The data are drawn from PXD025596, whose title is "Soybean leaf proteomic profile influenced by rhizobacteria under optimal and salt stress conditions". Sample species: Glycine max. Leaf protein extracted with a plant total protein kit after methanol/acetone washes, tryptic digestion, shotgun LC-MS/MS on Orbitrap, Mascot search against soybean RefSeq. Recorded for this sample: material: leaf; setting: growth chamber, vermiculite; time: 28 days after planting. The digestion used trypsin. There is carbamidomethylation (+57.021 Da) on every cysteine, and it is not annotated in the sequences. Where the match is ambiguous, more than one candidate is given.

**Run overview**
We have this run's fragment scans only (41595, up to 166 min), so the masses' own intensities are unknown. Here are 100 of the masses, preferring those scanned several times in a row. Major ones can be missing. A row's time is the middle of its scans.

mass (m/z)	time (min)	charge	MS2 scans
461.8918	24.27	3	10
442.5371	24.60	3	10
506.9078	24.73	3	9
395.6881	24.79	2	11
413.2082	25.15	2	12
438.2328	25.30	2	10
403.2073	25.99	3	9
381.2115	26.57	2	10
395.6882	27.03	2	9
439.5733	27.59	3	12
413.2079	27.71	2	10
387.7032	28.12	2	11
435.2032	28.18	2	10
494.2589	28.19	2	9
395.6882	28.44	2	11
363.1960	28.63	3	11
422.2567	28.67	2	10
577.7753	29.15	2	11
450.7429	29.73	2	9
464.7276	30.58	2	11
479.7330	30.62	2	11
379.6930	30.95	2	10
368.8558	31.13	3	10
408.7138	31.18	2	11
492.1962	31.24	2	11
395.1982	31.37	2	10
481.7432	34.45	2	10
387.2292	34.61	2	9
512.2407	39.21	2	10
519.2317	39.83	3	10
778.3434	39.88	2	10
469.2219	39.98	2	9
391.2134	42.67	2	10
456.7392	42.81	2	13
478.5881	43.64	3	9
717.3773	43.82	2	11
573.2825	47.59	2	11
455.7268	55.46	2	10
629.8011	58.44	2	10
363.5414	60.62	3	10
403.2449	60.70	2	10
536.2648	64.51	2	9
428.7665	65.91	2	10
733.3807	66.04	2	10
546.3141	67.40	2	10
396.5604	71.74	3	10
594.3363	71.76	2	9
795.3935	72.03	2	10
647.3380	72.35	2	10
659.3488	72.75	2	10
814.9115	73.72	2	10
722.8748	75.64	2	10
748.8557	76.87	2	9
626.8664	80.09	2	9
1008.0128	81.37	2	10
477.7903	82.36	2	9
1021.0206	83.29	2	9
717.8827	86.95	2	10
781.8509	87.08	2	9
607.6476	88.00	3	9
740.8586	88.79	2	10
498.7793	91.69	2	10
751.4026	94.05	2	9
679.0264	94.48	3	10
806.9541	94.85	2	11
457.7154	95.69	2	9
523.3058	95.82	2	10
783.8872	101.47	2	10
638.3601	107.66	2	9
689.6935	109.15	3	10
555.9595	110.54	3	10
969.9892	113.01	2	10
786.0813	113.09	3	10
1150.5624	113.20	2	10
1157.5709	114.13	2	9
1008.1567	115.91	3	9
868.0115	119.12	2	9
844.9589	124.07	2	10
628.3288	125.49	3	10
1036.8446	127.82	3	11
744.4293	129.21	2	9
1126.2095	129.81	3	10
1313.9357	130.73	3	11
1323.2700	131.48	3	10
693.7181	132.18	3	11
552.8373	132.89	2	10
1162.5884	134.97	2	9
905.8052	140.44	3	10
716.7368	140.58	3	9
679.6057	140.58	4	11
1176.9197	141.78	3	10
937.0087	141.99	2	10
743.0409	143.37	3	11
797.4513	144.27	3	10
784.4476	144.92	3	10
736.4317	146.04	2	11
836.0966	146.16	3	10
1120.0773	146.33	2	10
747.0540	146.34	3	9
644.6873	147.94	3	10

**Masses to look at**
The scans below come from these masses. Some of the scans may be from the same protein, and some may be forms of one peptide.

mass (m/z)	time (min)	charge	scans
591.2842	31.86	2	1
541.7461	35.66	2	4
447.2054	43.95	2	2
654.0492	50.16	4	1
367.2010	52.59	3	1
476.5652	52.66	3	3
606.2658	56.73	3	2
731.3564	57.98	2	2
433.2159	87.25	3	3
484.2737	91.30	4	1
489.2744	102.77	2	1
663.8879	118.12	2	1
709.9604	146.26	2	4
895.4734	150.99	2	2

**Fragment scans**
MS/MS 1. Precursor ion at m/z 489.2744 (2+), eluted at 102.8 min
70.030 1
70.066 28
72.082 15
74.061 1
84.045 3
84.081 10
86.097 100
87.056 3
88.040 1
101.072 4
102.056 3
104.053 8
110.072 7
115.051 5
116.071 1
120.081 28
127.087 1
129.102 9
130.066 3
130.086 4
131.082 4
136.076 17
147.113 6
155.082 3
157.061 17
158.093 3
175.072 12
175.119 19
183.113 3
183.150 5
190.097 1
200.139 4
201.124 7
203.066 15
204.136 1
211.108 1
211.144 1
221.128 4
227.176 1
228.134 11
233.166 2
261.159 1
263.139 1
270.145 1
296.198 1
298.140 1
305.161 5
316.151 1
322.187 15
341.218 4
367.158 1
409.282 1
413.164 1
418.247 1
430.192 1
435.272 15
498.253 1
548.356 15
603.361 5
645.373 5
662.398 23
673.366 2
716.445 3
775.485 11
Annotated peaks: y1 +R at 175.12, y2 +F at 322.19, y3 +L at 435.27, y4 +L at 548.36, y5 +N at 662.40, y6 +L at 775.49, b2 +SD at 203.07, b3 +L at 316.15, b4 +N at 430.19, y1-NH3 at 158.09, y2-NH3 at 305.16, y3-NH3 at 418.25, y5-NH3 at 645.37, b3-H2O at 298.14, b4-NH3 at 413.16, a2 at 175.07, LN-CO internal at 200.14, LL internal at 227.18, LN internal at 228.13, LF-CO internal at 233.17, LF internal at 261.16, LNL internal at 341.22, imm. L/I at 86.10, imm. N at 87.06, imm. D at 88.04, imm. F at 120.08
Top hit: SDLNLLFR
Reliability: very high
Other contenders: none in contention
Source protein: Glucose-6-phosphate 1-dehydrogenase (G6PDH8, A0A0R0IXV4)

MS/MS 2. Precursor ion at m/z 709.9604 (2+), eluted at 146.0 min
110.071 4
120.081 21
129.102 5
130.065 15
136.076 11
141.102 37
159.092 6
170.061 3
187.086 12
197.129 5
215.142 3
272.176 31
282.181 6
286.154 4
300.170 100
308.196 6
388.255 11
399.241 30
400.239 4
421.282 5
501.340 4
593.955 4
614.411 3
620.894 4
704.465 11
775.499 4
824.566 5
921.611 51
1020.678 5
Annotated peaks: y4 at 388.26, y5 +L at 501.34, y8 +PIL at 824.57, y9 +P at 921.61, y10 +V at 1020.68, b2 +LW at 300.17, b3 +V at 399.24, y1-H2O at 129.10, a2 at 272.18, VP internal at 197.13, WV internal at 286.15, PPI internal at 308.20, PPIL internal at 421.28, imm. W at 159.09
Top hit: LWVVPPILLGLAK
Reliability: very high
Other contenders: none in contention
Source protein: 4-coumarate--CoA ligase (LOC100808944, A0A0R0HJB4)

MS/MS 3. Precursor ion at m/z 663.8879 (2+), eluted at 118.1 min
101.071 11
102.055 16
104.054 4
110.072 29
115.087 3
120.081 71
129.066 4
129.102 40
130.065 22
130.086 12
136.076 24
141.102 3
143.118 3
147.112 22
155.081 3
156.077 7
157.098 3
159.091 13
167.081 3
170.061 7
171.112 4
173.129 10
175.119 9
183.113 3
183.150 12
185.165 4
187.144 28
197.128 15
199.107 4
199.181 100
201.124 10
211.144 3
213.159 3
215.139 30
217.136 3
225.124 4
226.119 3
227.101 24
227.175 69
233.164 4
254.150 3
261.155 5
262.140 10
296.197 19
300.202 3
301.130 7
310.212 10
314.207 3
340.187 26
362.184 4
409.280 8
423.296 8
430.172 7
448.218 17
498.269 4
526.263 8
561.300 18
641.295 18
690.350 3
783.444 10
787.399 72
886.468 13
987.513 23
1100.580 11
Annotated peaks: y1 +K at 147.11, y2 +D at 262.14, y3 +W at 448.22, y4 +L at 561.30, y5 +E at 690.35, y6 +P at 787.40, y7 +V at 886.47, y8 +T at 987.51, b2 +LL at 227.18, y1-H2O at 129.10, y1-NH3 at 130.09, b4-H2O at 423.30, a2 at 199.18, TV-CO internal at 173.13, TV-H2O internal at 183.11, IT-CO internal at 187.14, VP internal at 197.13, PE-CO internal at 199.11, TV internal at 201.12, IT internal at 215.14, PE internal at 227.10, ITV-H2O internal at 296.20, ITV internal at 314.21, PEL internal at 340.19, PELW internal at 526.26, PELWD internal at 641.30, imm. E at 102.06, imm. W at 159.09
Top hit: LLITVPELWDK
Reliability: very high
Other contenders: none in contention
Source protein: 4-coumarate--CoA ligase (LOC100808944, A0A0R0HJB4)

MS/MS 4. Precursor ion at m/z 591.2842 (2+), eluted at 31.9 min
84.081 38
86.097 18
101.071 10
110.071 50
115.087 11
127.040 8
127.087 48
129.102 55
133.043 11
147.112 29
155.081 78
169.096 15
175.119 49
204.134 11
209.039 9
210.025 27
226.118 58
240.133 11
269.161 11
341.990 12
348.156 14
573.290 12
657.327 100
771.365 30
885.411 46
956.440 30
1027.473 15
Annotated peaks: y1 +R at 175.12, y5 at 657.33, y6 +N at 771.37, y7 +N at 885.41, y8 +A at 956.44, y9 +A at 1027.47, b2 +GP at 155.08, b3 +A at 226.12, a2 at 127.09, PA internal at 169.10, PAA internal at 240.13, imm. Q at 101.07
Top hit: GPAANNPQQER
Reliability: very high
Other contenders: none in contention
Source protein: Derlin (LOC100783754, I1KPV6)

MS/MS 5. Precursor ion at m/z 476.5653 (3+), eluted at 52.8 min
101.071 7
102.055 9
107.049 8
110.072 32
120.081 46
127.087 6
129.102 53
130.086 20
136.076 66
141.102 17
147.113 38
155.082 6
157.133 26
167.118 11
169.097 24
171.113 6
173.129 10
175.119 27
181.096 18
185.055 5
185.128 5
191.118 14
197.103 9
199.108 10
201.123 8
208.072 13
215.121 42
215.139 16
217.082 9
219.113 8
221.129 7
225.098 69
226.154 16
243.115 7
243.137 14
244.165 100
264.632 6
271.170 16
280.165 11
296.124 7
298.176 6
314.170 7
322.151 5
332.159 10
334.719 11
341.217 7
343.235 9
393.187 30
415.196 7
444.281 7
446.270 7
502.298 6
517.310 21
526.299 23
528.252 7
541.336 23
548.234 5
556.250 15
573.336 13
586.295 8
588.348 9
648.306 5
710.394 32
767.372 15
Annotated peaks: y1 +K at 147.11, y2 +P at 244.17, y3 +V at 343.24, y4 +T at 444.28, y5 +P at 541.34, y5++ at 271.17, b2 +SH at 225.10, b3 +P at 322.15, b4 +A at 393.19, b5 +Y at 556.25, y1-H2O at 129.10, y1-NH3 at 130.09, y2-H2O at 226.15, a2 at 197.10, a5 at 528.25, PTV-H2O internal at 280.17, PTV internal at 298.18, PAY internal at 332.16, PAYTD internal at 548.23, imm. H at 110.07, imm. Y at 136.08
Top hit: SHPAYTDDPTVPK
Reliability: very high
Other contenders: none in contention
Source protein: Glucose-6-phosphate 1-dehydrogenase (G6PDH8, A0A0R0IXV4)

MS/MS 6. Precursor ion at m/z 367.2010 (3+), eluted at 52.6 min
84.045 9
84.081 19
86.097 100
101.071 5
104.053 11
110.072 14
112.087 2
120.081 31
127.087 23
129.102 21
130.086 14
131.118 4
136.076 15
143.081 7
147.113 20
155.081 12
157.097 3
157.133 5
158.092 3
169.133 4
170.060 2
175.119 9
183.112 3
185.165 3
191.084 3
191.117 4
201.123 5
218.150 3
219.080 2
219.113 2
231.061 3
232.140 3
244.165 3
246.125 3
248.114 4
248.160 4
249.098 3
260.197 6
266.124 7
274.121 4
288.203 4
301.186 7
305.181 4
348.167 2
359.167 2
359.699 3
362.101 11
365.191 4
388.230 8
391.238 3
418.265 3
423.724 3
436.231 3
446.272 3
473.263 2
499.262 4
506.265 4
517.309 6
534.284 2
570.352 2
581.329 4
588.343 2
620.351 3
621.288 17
Annotated peaks: y1 +K at 147.11, y2 +A at 218.15, y3 +S at 305.18, y4 +L at 418.27, y5 +Y at 581.33, y6++ +H at 359.70, y8++ +GA at 423.72, y9++ +V at 473.26, b2 +GP at 155.08, y1-H2O at 129.10, y1-NH3 at 130.09, y2-NH3 at 201.12, a2 at 127.09, VG internal at 157.10, GAH internal at 266.12, VGAH internal at 365.19, imm. K-NH3 at 84.08, imm. L/I at 86.10, imm. H at 110.07, imm. Y at 136.08
Top hit: GPVGAHYLSAK
Reliability: very high
Other contenders: none in contention
Source protein: Glucose-6-phosphate 1-dehydrogenase (G6PDH8, A0A0R0IXV4)

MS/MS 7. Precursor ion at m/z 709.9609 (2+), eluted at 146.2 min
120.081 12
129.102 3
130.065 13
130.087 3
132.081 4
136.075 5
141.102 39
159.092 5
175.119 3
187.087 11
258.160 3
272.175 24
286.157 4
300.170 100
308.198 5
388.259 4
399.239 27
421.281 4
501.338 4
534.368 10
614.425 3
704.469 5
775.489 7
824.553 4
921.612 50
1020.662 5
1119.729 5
Same precursor as scan 2 and at about the same time. Shared peaks include that scan's b2, b3, y4, y5, y8, y9 and y10.
Annotated peaks: y4 at 388.26, y5 +L at 501.34, y6 +L at 614.43, y8 +PI at 824.55, y9 +P at 921.61, y10 +V at 1020.66, y11 +V at 1119.73, b2 +LW at 300.17, b3 +V at 399.24, y1-H2O at 129.10, y1-NH3 at 130.09, a2 at 272.18, WV-CO internal at 258.16, WV internal at 286.16, PPI internal at 308.20, PPIL internal at 421.28, PPILL internal at 534.37, imm. W at 159.09
Top hit: LWVVPPILLGLAK
Reliability: very high
Other contenders: none in contention
Source protein: 4-coumarate--CoA ligase (LOC100808944, A0A0R0HJB4)

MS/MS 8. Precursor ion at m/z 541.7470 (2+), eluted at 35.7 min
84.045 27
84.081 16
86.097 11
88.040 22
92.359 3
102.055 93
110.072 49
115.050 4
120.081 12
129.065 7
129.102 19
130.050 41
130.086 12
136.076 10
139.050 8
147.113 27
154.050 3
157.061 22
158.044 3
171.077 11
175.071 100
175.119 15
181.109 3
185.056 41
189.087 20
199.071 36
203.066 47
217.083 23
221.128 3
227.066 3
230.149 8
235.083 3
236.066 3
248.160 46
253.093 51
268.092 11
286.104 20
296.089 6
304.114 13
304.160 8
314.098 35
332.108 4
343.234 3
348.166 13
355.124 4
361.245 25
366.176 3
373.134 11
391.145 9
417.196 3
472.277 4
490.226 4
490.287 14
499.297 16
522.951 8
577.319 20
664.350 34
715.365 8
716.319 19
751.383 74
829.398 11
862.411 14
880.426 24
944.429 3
Annotated peaks: y1 +K at 147.11, y2 +T at 248.16, y3 +L at 361.25, y4 +E at 490.29, y5 +S at 577.32, y6 +S at 664.35, y7 +S at 751.38, y8 +E at 880.43, b2 +DS at 203.07, b3 +E at 332.11, y1-H2O at 129.10, y1-NH3 at 130.09, y2-H2O at 230.15, y3-H2O at 343.23, y4-H2O at 472.28, y8-H2O at 862.41, b2-H2O at 185.06, b3-H2O at 314.10, a1 at 88.04, a2 at 175.07, a3 at 304.11, SE-CO internal at 189.09, SE-H2O internal at 199.07, SE internal at 217.08, SESS internal at 391.15, SSEL internal at 417.20, imm. E-H2O at 84.05, imm. K-NH3 at 84.08, imm. L/I at 86.10, imm. E at 102.06
Top hit: DSESSSELTK
Reliability: very high
Other contenders: none in contention
Source protein: Glucose-6-phosphate 1-dehydrogenase (G6PDH8, A0A0R0IXV4)

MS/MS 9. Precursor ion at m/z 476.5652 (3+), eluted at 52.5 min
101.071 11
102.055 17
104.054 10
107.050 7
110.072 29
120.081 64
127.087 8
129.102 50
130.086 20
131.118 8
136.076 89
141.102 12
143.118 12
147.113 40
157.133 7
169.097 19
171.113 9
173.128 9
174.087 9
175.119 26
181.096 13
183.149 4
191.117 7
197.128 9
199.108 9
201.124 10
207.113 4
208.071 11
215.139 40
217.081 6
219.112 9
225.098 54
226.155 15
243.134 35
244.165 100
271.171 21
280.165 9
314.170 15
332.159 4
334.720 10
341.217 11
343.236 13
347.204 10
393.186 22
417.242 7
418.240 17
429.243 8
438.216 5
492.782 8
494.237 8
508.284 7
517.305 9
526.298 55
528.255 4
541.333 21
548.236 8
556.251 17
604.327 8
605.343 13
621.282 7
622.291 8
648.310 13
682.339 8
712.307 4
The same precursor as scan 5 and at about the same time. The peaks in common include scan 5's b2, b4, b5, y1, y2, y3, y5 and y5++.
Annotated peaks: y1 +K at 147.11, y2 +P at 244.17, y3 +V at 343.24, y5 +PT at 541.33, y5++ at 271.17, b2 +SH at 225.10, b4 +PA at 393.19, b5 +Y at 556.25, y1-H2O at 129.10, y1-NH3 at 130.09, y2-H2O at 226.16, a5 at 528.26, PAY internal at 332.16, PAYTD internal at 548.24, imm. H at 110.07, imm. Y at 136.08
Top hit: SHPAYTDDPTVPK
Reliability: very high
Other contenders: none in contention
Source protein: Glucose-6-phosphate 1-dehydrogenase (G6PDH8, A0A0R0IXV4)

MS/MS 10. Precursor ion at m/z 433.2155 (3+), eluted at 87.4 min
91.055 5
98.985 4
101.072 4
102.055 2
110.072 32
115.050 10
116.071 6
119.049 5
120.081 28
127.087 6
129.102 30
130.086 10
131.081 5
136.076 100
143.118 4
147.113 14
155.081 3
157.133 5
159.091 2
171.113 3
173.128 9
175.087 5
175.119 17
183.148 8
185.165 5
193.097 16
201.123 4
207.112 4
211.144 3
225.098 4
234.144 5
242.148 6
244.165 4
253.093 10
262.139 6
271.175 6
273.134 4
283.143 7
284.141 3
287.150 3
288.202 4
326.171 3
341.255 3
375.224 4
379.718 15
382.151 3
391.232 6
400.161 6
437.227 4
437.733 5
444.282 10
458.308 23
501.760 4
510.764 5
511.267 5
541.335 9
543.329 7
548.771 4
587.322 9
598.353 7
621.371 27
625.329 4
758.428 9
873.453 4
Annotated peaks: y1 +R at 175.12, y2 +I at 288.20, y4 +GI at 458.31, y5 +Y at 621.37, y6 +H at 758.43, y6++ at 379.72, y7 +D at 873.45, y7++ at 437.23, y8++ +F at 510.76, b2 +GG at 115.05, y2-NH3 at 271.18, y8-H2O++ at 501.76, GI-CO internal at 143.12, GI internal at 171.11, DH-CO internal at 225.10, DH internal at 253.09, FDH internal at 400.16, imm. H at 110.07, imm. F at 120.08, imm. Y at 136.08, y8++ iso1 at 511.27
Top hit: GGYFDHYGIIR
Reliability: very high
Other contenders: none in contention
Source protein: Glucose-6-phosphate 1-dehydrogenase (G6PDH8, A0A0R0IXV4)

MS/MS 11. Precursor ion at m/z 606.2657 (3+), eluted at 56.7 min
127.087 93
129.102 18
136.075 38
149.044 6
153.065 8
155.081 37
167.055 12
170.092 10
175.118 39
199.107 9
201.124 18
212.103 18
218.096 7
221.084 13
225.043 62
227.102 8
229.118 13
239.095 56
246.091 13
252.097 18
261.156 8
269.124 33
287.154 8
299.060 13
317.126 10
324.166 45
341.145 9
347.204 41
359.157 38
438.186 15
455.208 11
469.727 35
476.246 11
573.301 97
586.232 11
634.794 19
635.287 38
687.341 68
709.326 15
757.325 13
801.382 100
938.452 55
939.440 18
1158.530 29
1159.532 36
Annotated peaks: y1 +R at 175.12, y3 +AT at 347.20, y4 +E at 476.25, y5 +P at 573.30, y5++ at 287.15, y6 +N at 687.34, y7 +N at 801.38, y8 +H at 938.45, y8++ at 469.73, y10 +GY at 1158.53, y12++ +MQ at 709.33, b2 +GP at 155.08, b3 +N at 269.12, y11-H2O++ at 634.79, y11-NH3++ at 635.29, b3-NH3 at 252.10, a2 at 127.09, PE-CO internal at 199.11, PN internal at 212.10, NM-CO internal at 218.10, PE internal at 227.10, NM internal at 246.09, MQG internal at 317.13, NPE internal at 341.15, imm. Y at 136.08, y10 iso1 at 1159.53
Top hit: GPNMMQGYHNNPEATR
Reliability: very high
Other contenders: none in contention
Source protein: 4-coumarate--CoA ligase (LOC100808944, A0A0R0HJB4)

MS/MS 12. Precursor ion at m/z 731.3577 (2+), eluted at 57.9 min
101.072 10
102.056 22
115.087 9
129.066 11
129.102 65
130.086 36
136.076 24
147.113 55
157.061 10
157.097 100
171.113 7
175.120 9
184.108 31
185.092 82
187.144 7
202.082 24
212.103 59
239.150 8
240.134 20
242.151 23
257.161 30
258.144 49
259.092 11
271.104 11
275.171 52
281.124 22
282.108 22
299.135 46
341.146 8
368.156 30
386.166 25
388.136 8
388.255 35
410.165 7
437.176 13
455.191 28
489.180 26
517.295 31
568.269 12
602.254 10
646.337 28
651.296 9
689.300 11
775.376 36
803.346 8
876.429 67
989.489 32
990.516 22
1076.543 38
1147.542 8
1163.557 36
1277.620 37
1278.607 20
Annotated peaks: y1 +K at 147.11, y2 +Q at 275.17, y3 +I at 388.26, y4 +E at 517.30, y5 +E at 646.34, y6 +E at 775.38, y7 +T at 876.43, y9 +SL at 1076.54, y11 +NS at 1277.62, b2 +SP at 185.09, b3 +N at 299.14, b4 +S at 386.17, y1-H2O at 129.10, y1-NH3 at 130.09, y2-H2O at 257.16, y2-NH3 at 258.14, b3-H2O at 281.12, b3-NH3 at 282.11, b4-H2O at 368.16, b5-H2O at 455.19, b6-H2O at 568.27, a2 at 157.10, PN-CO internal at 184.11, NS internal at 202.08, PN internal at 212.10, IQ internal at 242.15, EE internal at 259.09, EEE internal at 388.14, TEEE internal at 489.18, imm. Q at 101.07, imm. E at 102.06
Top hit: SPNSSLTEEEIQK
Reliability: very high
Other contenders: none in contention
Source protein: 4-coumarate--CoA ligase (LOC100808944, A0A0R0HJB4)

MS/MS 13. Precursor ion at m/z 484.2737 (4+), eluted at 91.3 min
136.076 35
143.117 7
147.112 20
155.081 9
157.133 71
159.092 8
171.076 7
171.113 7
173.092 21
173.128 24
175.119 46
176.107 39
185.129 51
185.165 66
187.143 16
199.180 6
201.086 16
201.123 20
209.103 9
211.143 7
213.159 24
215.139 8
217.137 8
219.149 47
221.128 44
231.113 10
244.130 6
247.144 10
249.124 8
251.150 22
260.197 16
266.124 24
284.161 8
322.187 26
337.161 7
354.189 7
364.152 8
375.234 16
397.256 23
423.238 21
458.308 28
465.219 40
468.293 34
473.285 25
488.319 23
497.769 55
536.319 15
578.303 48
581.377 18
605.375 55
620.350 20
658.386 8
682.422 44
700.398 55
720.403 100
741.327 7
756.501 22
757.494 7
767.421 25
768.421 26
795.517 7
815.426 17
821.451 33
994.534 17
Annotated peaks: y1 +K at 147.11, y2 +L at 260.20, y3 +H at 397.26, y4 +A at 468.29, y5 +L at 581.38, y6 +T at 682.42, b2 +IA at 185.13, a2 at 157.13
Top hit: IALVDSHSSQTLTLAHLK
Reliability: high
Other contenders: none in contention
Source protein: 4-coumarate--CoA ligase (LOC100808944, A0A0R0HJB4)

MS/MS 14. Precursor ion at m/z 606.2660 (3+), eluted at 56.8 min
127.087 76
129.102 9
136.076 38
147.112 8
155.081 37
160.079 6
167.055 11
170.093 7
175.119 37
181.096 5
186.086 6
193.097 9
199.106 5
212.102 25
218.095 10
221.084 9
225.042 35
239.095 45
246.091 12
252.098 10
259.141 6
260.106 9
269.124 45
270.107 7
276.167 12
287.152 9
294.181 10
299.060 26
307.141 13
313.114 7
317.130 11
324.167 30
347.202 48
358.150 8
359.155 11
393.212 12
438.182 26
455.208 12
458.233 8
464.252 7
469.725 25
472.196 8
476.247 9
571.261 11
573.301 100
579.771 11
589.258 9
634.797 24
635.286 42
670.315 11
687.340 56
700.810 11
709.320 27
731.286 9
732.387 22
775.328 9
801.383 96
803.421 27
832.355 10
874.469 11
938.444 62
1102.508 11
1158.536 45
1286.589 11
Same precursor as scan 11 and at about the same time. The peaks in common include scan 11's y5, y5++, y6, y7, y8, y8++, y10 and y12++.
Annotated peaks: y1 +R at 175.12, y2 +T at 276.17, y3 +A at 347.20, y4 +E at 476.25, y5 +P at 573.30, y5++ at 287.15, y6 +N at 687.34, y7 +N at 801.38, y8 +H at 938.44, y8++ at 469.73, y10 +GY at 1158.54, y10++ at 579.77, y11 +Q at 1286.59, y12++ +M at 709.32, b2 +GP at 155.08, b3 +N at 269.12, y2-NH3 at 259.14, y4-H2O at 458.23, y6-NH3 at 670.32, y10-NH3++ at 571.26, y11-H2O++ at 634.80, y11-NH3++ at 635.29, y12-NH3++ at 700.81, b3-NH3 at 252.10, a2 at 127.09, QG internal at 186.09, PN internal at 212.10, NM-CO internal at 218.10, NM internal at 246.09, MQ internal at 260.11, MQG internal at 317.13, GYH internal at 358.15, GYHN internal at 472.20, imm. Y at 136.08
Top hit: GPNMMQGYHNNPEATR
Reliability: very high
Other contenders: none in contention
Source protein: 4-coumarate--CoA ligase (LOC100808944, A0A0R0HJB4)

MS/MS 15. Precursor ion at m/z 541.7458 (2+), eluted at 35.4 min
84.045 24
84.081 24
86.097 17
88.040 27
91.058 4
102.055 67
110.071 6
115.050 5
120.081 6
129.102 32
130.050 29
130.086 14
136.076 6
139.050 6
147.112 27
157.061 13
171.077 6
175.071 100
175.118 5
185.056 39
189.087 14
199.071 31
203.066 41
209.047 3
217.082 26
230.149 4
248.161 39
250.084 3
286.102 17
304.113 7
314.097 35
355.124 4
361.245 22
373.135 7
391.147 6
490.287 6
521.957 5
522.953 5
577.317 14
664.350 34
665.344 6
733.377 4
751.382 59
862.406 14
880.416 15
Same precursor as scan 8 and at about the same time. The peaks in common include that scan's y1, y2, y3, y4, y5, y6, y7 and y8.
Annotated peaks: y1 +K at 147.11, y2 +T at 248.16, y3 +L at 361.25, y4 +E at 490.29, y5 +S at 577.32, y6 +S at 664.35, y7 +S at 751.38, y8 +E at 880.42, b2 +DS at 203.07, y1-H2O at 129.10, y1-NH3 at 130.09, y2-H2O at 230.15, y7-H2O at 733.38, y8-H2O at 862.41, b2-H2O at 185.06, b3-H2O at 314.10, a1 at 88.04, a2 at 175.07, a3 at 304.11, SE-CO internal at 189.09, SE-H2O internal at 199.07, SE internal at 217.08, SESS internal at 391.15, imm. E-H2O at 84.05, imm. K-NH3 at 84.08, imm. L/I at 86.10, imm. E at 102.06
Top hit: DSESSSELTK
Reliability: very high
Other contenders: none in contention
Source protein: Glucose-6-phosphate 1-dehydrogenase (G6PDH8, A0A0R0IXV4)

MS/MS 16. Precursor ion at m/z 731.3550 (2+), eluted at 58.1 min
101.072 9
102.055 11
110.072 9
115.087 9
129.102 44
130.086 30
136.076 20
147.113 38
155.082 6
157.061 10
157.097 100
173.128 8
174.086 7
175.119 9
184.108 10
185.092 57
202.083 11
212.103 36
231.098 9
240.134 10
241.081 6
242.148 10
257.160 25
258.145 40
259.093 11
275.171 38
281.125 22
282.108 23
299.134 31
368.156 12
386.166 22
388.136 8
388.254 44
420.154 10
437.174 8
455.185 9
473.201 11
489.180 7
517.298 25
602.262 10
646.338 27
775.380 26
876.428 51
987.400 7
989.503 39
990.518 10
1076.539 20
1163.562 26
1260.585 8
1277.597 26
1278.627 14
The same precursor as scan 12 and at about the same time. Recurring here: that scan's y2, y3, y4, y5, y6, y7, y9 and y11.
Annotated peaks: y1 +K at 147.11, y2 +Q at 275.17, y3 +I at 388.25, y4 +E at 517.30, y5 +E at 646.34, y6 +E at 775.38, y7 +T at 876.43, y8 +L at 989.50, y9 +S at 1076.54, y10 +S at 1163.56, y11 +N at 1277.60, b2 +SP at 185.09, b3 +N at 299.13, b4 +S at 386.17, b5 +S at 473.20, y1-H2O at 129.10, y1-NH3 at 130.09, y2-H2O at 257.16, y2-NH3 at 258.15, y11-NH3 at 1260.59, b3-H2O at 281.13, b3-NH3 at 282.11, b4-H2O at 368.16, b5-H2O at 455.19, a2 at 157.10, NS-CO internal at 174.09, PN-CO internal at 184.11, NS internal at 202.08, PN internal at 212.10, TE internal at 231.10, EE-H2O internal at 241.08, IQ internal at 242.15, EE internal at 259.09, EEE internal at 388.14, TEEE internal at 489.18, imm. Q at 101.07, imm. E at 102.06
Top hit: SPNSSLTEEEIQK
Reliability: very high
Other contenders: none in contention
Source protein: 4-coumarate--CoA ligase (LOC100808944, A0A0R0HJB4)

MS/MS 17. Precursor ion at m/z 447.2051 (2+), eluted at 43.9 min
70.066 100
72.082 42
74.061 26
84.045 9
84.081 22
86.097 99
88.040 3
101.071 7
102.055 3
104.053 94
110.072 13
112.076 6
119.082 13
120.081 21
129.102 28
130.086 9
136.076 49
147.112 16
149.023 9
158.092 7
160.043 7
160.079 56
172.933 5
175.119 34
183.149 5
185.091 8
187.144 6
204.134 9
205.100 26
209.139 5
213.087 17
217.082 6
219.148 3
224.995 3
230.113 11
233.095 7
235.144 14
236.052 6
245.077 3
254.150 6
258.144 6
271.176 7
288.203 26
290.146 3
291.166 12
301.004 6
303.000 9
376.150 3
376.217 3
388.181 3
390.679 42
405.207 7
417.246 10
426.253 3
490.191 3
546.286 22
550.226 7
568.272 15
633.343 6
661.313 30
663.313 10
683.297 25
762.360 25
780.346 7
Annotated peaks: y1 +R at 175.12, y2 +L at 288.20, y3 +E at 417.25, y4 +E at 546.29, y5 +D at 661.31, y6 +T at 762.36, b2 +MT at 233.10, y1-NH3 at 158.09, y2-NH3 at 271.18, a2 at 205.10, imm. T at 74.06, imm. E-H2O at 84.05, imm. L/I at 86.10, imm. D at 88.04, imm. E at 102.06, imm. M at 104.05
Top hit: MTDEELR
Reliability: very high
Other contenders: none in contention
Source protein: Glucose-6-phosphate 1-dehydrogenase (G6PDH8, A0A0R0IXV4)

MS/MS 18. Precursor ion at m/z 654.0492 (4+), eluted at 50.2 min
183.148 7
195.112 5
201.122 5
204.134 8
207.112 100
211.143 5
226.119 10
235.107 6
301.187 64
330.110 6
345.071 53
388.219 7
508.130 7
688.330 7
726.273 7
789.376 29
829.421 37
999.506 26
Annotated peaks: y2 +GK at 204.13, y3 +P at 301.19, y4 +S at 388.22, y8 at 688.33, y9 +T at 789.38, y11 +PL at 999.51, b2 +SF at 235.11, a2 at 207.11, PL-CO internal at 183.15, PL internal at 211.14, PQ internal at 226.12
Top hit: SFSHRDDDEDGKPQPLTGDGASPGK
Reliability: high
Other contenders: none in contention
Source protein: RRM domain-containing protein (LOC100814490, I1N727)

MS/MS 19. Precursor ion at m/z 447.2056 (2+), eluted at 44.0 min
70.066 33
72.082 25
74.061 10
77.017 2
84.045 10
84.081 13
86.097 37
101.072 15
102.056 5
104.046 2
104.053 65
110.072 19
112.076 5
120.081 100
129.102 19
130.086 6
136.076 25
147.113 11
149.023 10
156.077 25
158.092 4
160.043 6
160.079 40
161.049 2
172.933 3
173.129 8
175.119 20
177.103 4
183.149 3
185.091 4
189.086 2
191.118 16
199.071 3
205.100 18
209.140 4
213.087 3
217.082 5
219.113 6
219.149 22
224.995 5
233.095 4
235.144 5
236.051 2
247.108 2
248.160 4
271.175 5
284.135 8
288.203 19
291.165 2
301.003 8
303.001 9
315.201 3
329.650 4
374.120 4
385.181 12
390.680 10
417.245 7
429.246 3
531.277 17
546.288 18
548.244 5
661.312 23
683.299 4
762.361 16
The same precursor as scan 17 and at about the same time. Shared peaks include that scan's b2, y1, y2, y3, y4, y5 and y6.
Annotated peaks: y1 +R at 175.12, y2 +L at 288.20, y3 +E at 417.25, y4 +E at 546.29, y5 +D at 661.31, y6 +T at 762.36, b2 +MT at 233.10, y1-NH3 at 158.09, y2-NH3 at 271.18, a2 at 205.10, DEE internal at 374.12, imm. T at 74.06, imm. E-H2O at 84.05, imm. L/I at 86.10, imm. E at 102.06, imm. M at 104.05
Top hit: MTDEELR
Reliability: very high
Other contenders: none in contention
Source protein: Glucose-6-phosphate 1-dehydrogenase (G6PDH8, A0A0R0IXV4)

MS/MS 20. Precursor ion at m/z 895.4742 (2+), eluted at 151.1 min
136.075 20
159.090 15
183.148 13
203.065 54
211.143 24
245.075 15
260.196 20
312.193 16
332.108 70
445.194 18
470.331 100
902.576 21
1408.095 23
Annotated peaks: y2 +LK at 260.20, y4 +PL at 470.33, y8 at 902.58, b2 +SD at 203.07, b3 +E at 332.11, b4 +L at 445.19, PL-CO internal at 183.15, PL internal at 211.14, DE internal at 245.08, TPL internal at 312.19, imm. W at 159.09
Top hit: SDELDAAWALFTPLLK
Reliability: high
Other contenders: none in contention
Source protein: Glucose-6-phosphate 1-dehydrogenase (G6PDH8, A0A0R0IXV4)

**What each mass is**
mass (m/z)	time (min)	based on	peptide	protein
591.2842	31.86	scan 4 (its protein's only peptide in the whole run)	GPAANNPQQER	Derlin (I1KPV6) (rests on one peptide)
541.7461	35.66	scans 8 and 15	DSESSSELTK	G6PDH8
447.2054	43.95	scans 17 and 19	MTDEELR	G6PDH8
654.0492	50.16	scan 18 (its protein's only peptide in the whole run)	SFSHRDDDEDGKPQPLTGDGASPGK	RRM domain-containing protein (I1N727) (rests on one peptide)
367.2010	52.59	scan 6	GPVGAHYLSAK	G6PDH8
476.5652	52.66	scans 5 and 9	SHPAYTDDPTVPK	G6PDH8
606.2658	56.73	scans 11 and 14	GPNMMQGYHNNPEATR	4-coumarate--CoA ligase (A0A0R0HJB4)
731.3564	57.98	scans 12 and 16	SPNSSLTEEEIQK	4-coumarate--CoA ligase (A0A0R0HJB4)
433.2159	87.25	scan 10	GGYFDHYGIIR	G6PDH8
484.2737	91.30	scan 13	IALVDSHSSQTLTLAHLK	4-coumarate--CoA ligase (A0A0R0HJB4)
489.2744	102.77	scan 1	SDLNLLFR	G6PDH8
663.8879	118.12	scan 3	LLITVPELWDK	4-coumarate--CoA ligase (A0A0R0HJB4)
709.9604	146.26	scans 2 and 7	LWVVPPILLGLAK	4-coumarate--CoA ligase (A0A0R0HJB4)
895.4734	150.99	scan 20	SDELDAAWALFTPLLK	G6PDH8

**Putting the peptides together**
- Scans 1, 5, 6, 8, 9, 10, 15, 17, 19 and 20: 7 peptides of Glucose-6-phosphate 1-dehydrogenase (G6PDH8, A0A0R0IXV4). These scans cover residues 146-152, 251-260, 322-332, 392-404, 498-505, 534-549 and 567-577 of its 588 residues.
- Scans 2, 3, 7, 11, 12, 13, 14 and 16: 5 peptides of 4-coumarate--CoA ligase (LOC100808944, A0A0R0HJB4). These scans cover residues 54-71, 139-149, 299-311, 410-425 and 504-516 of its 558 residues.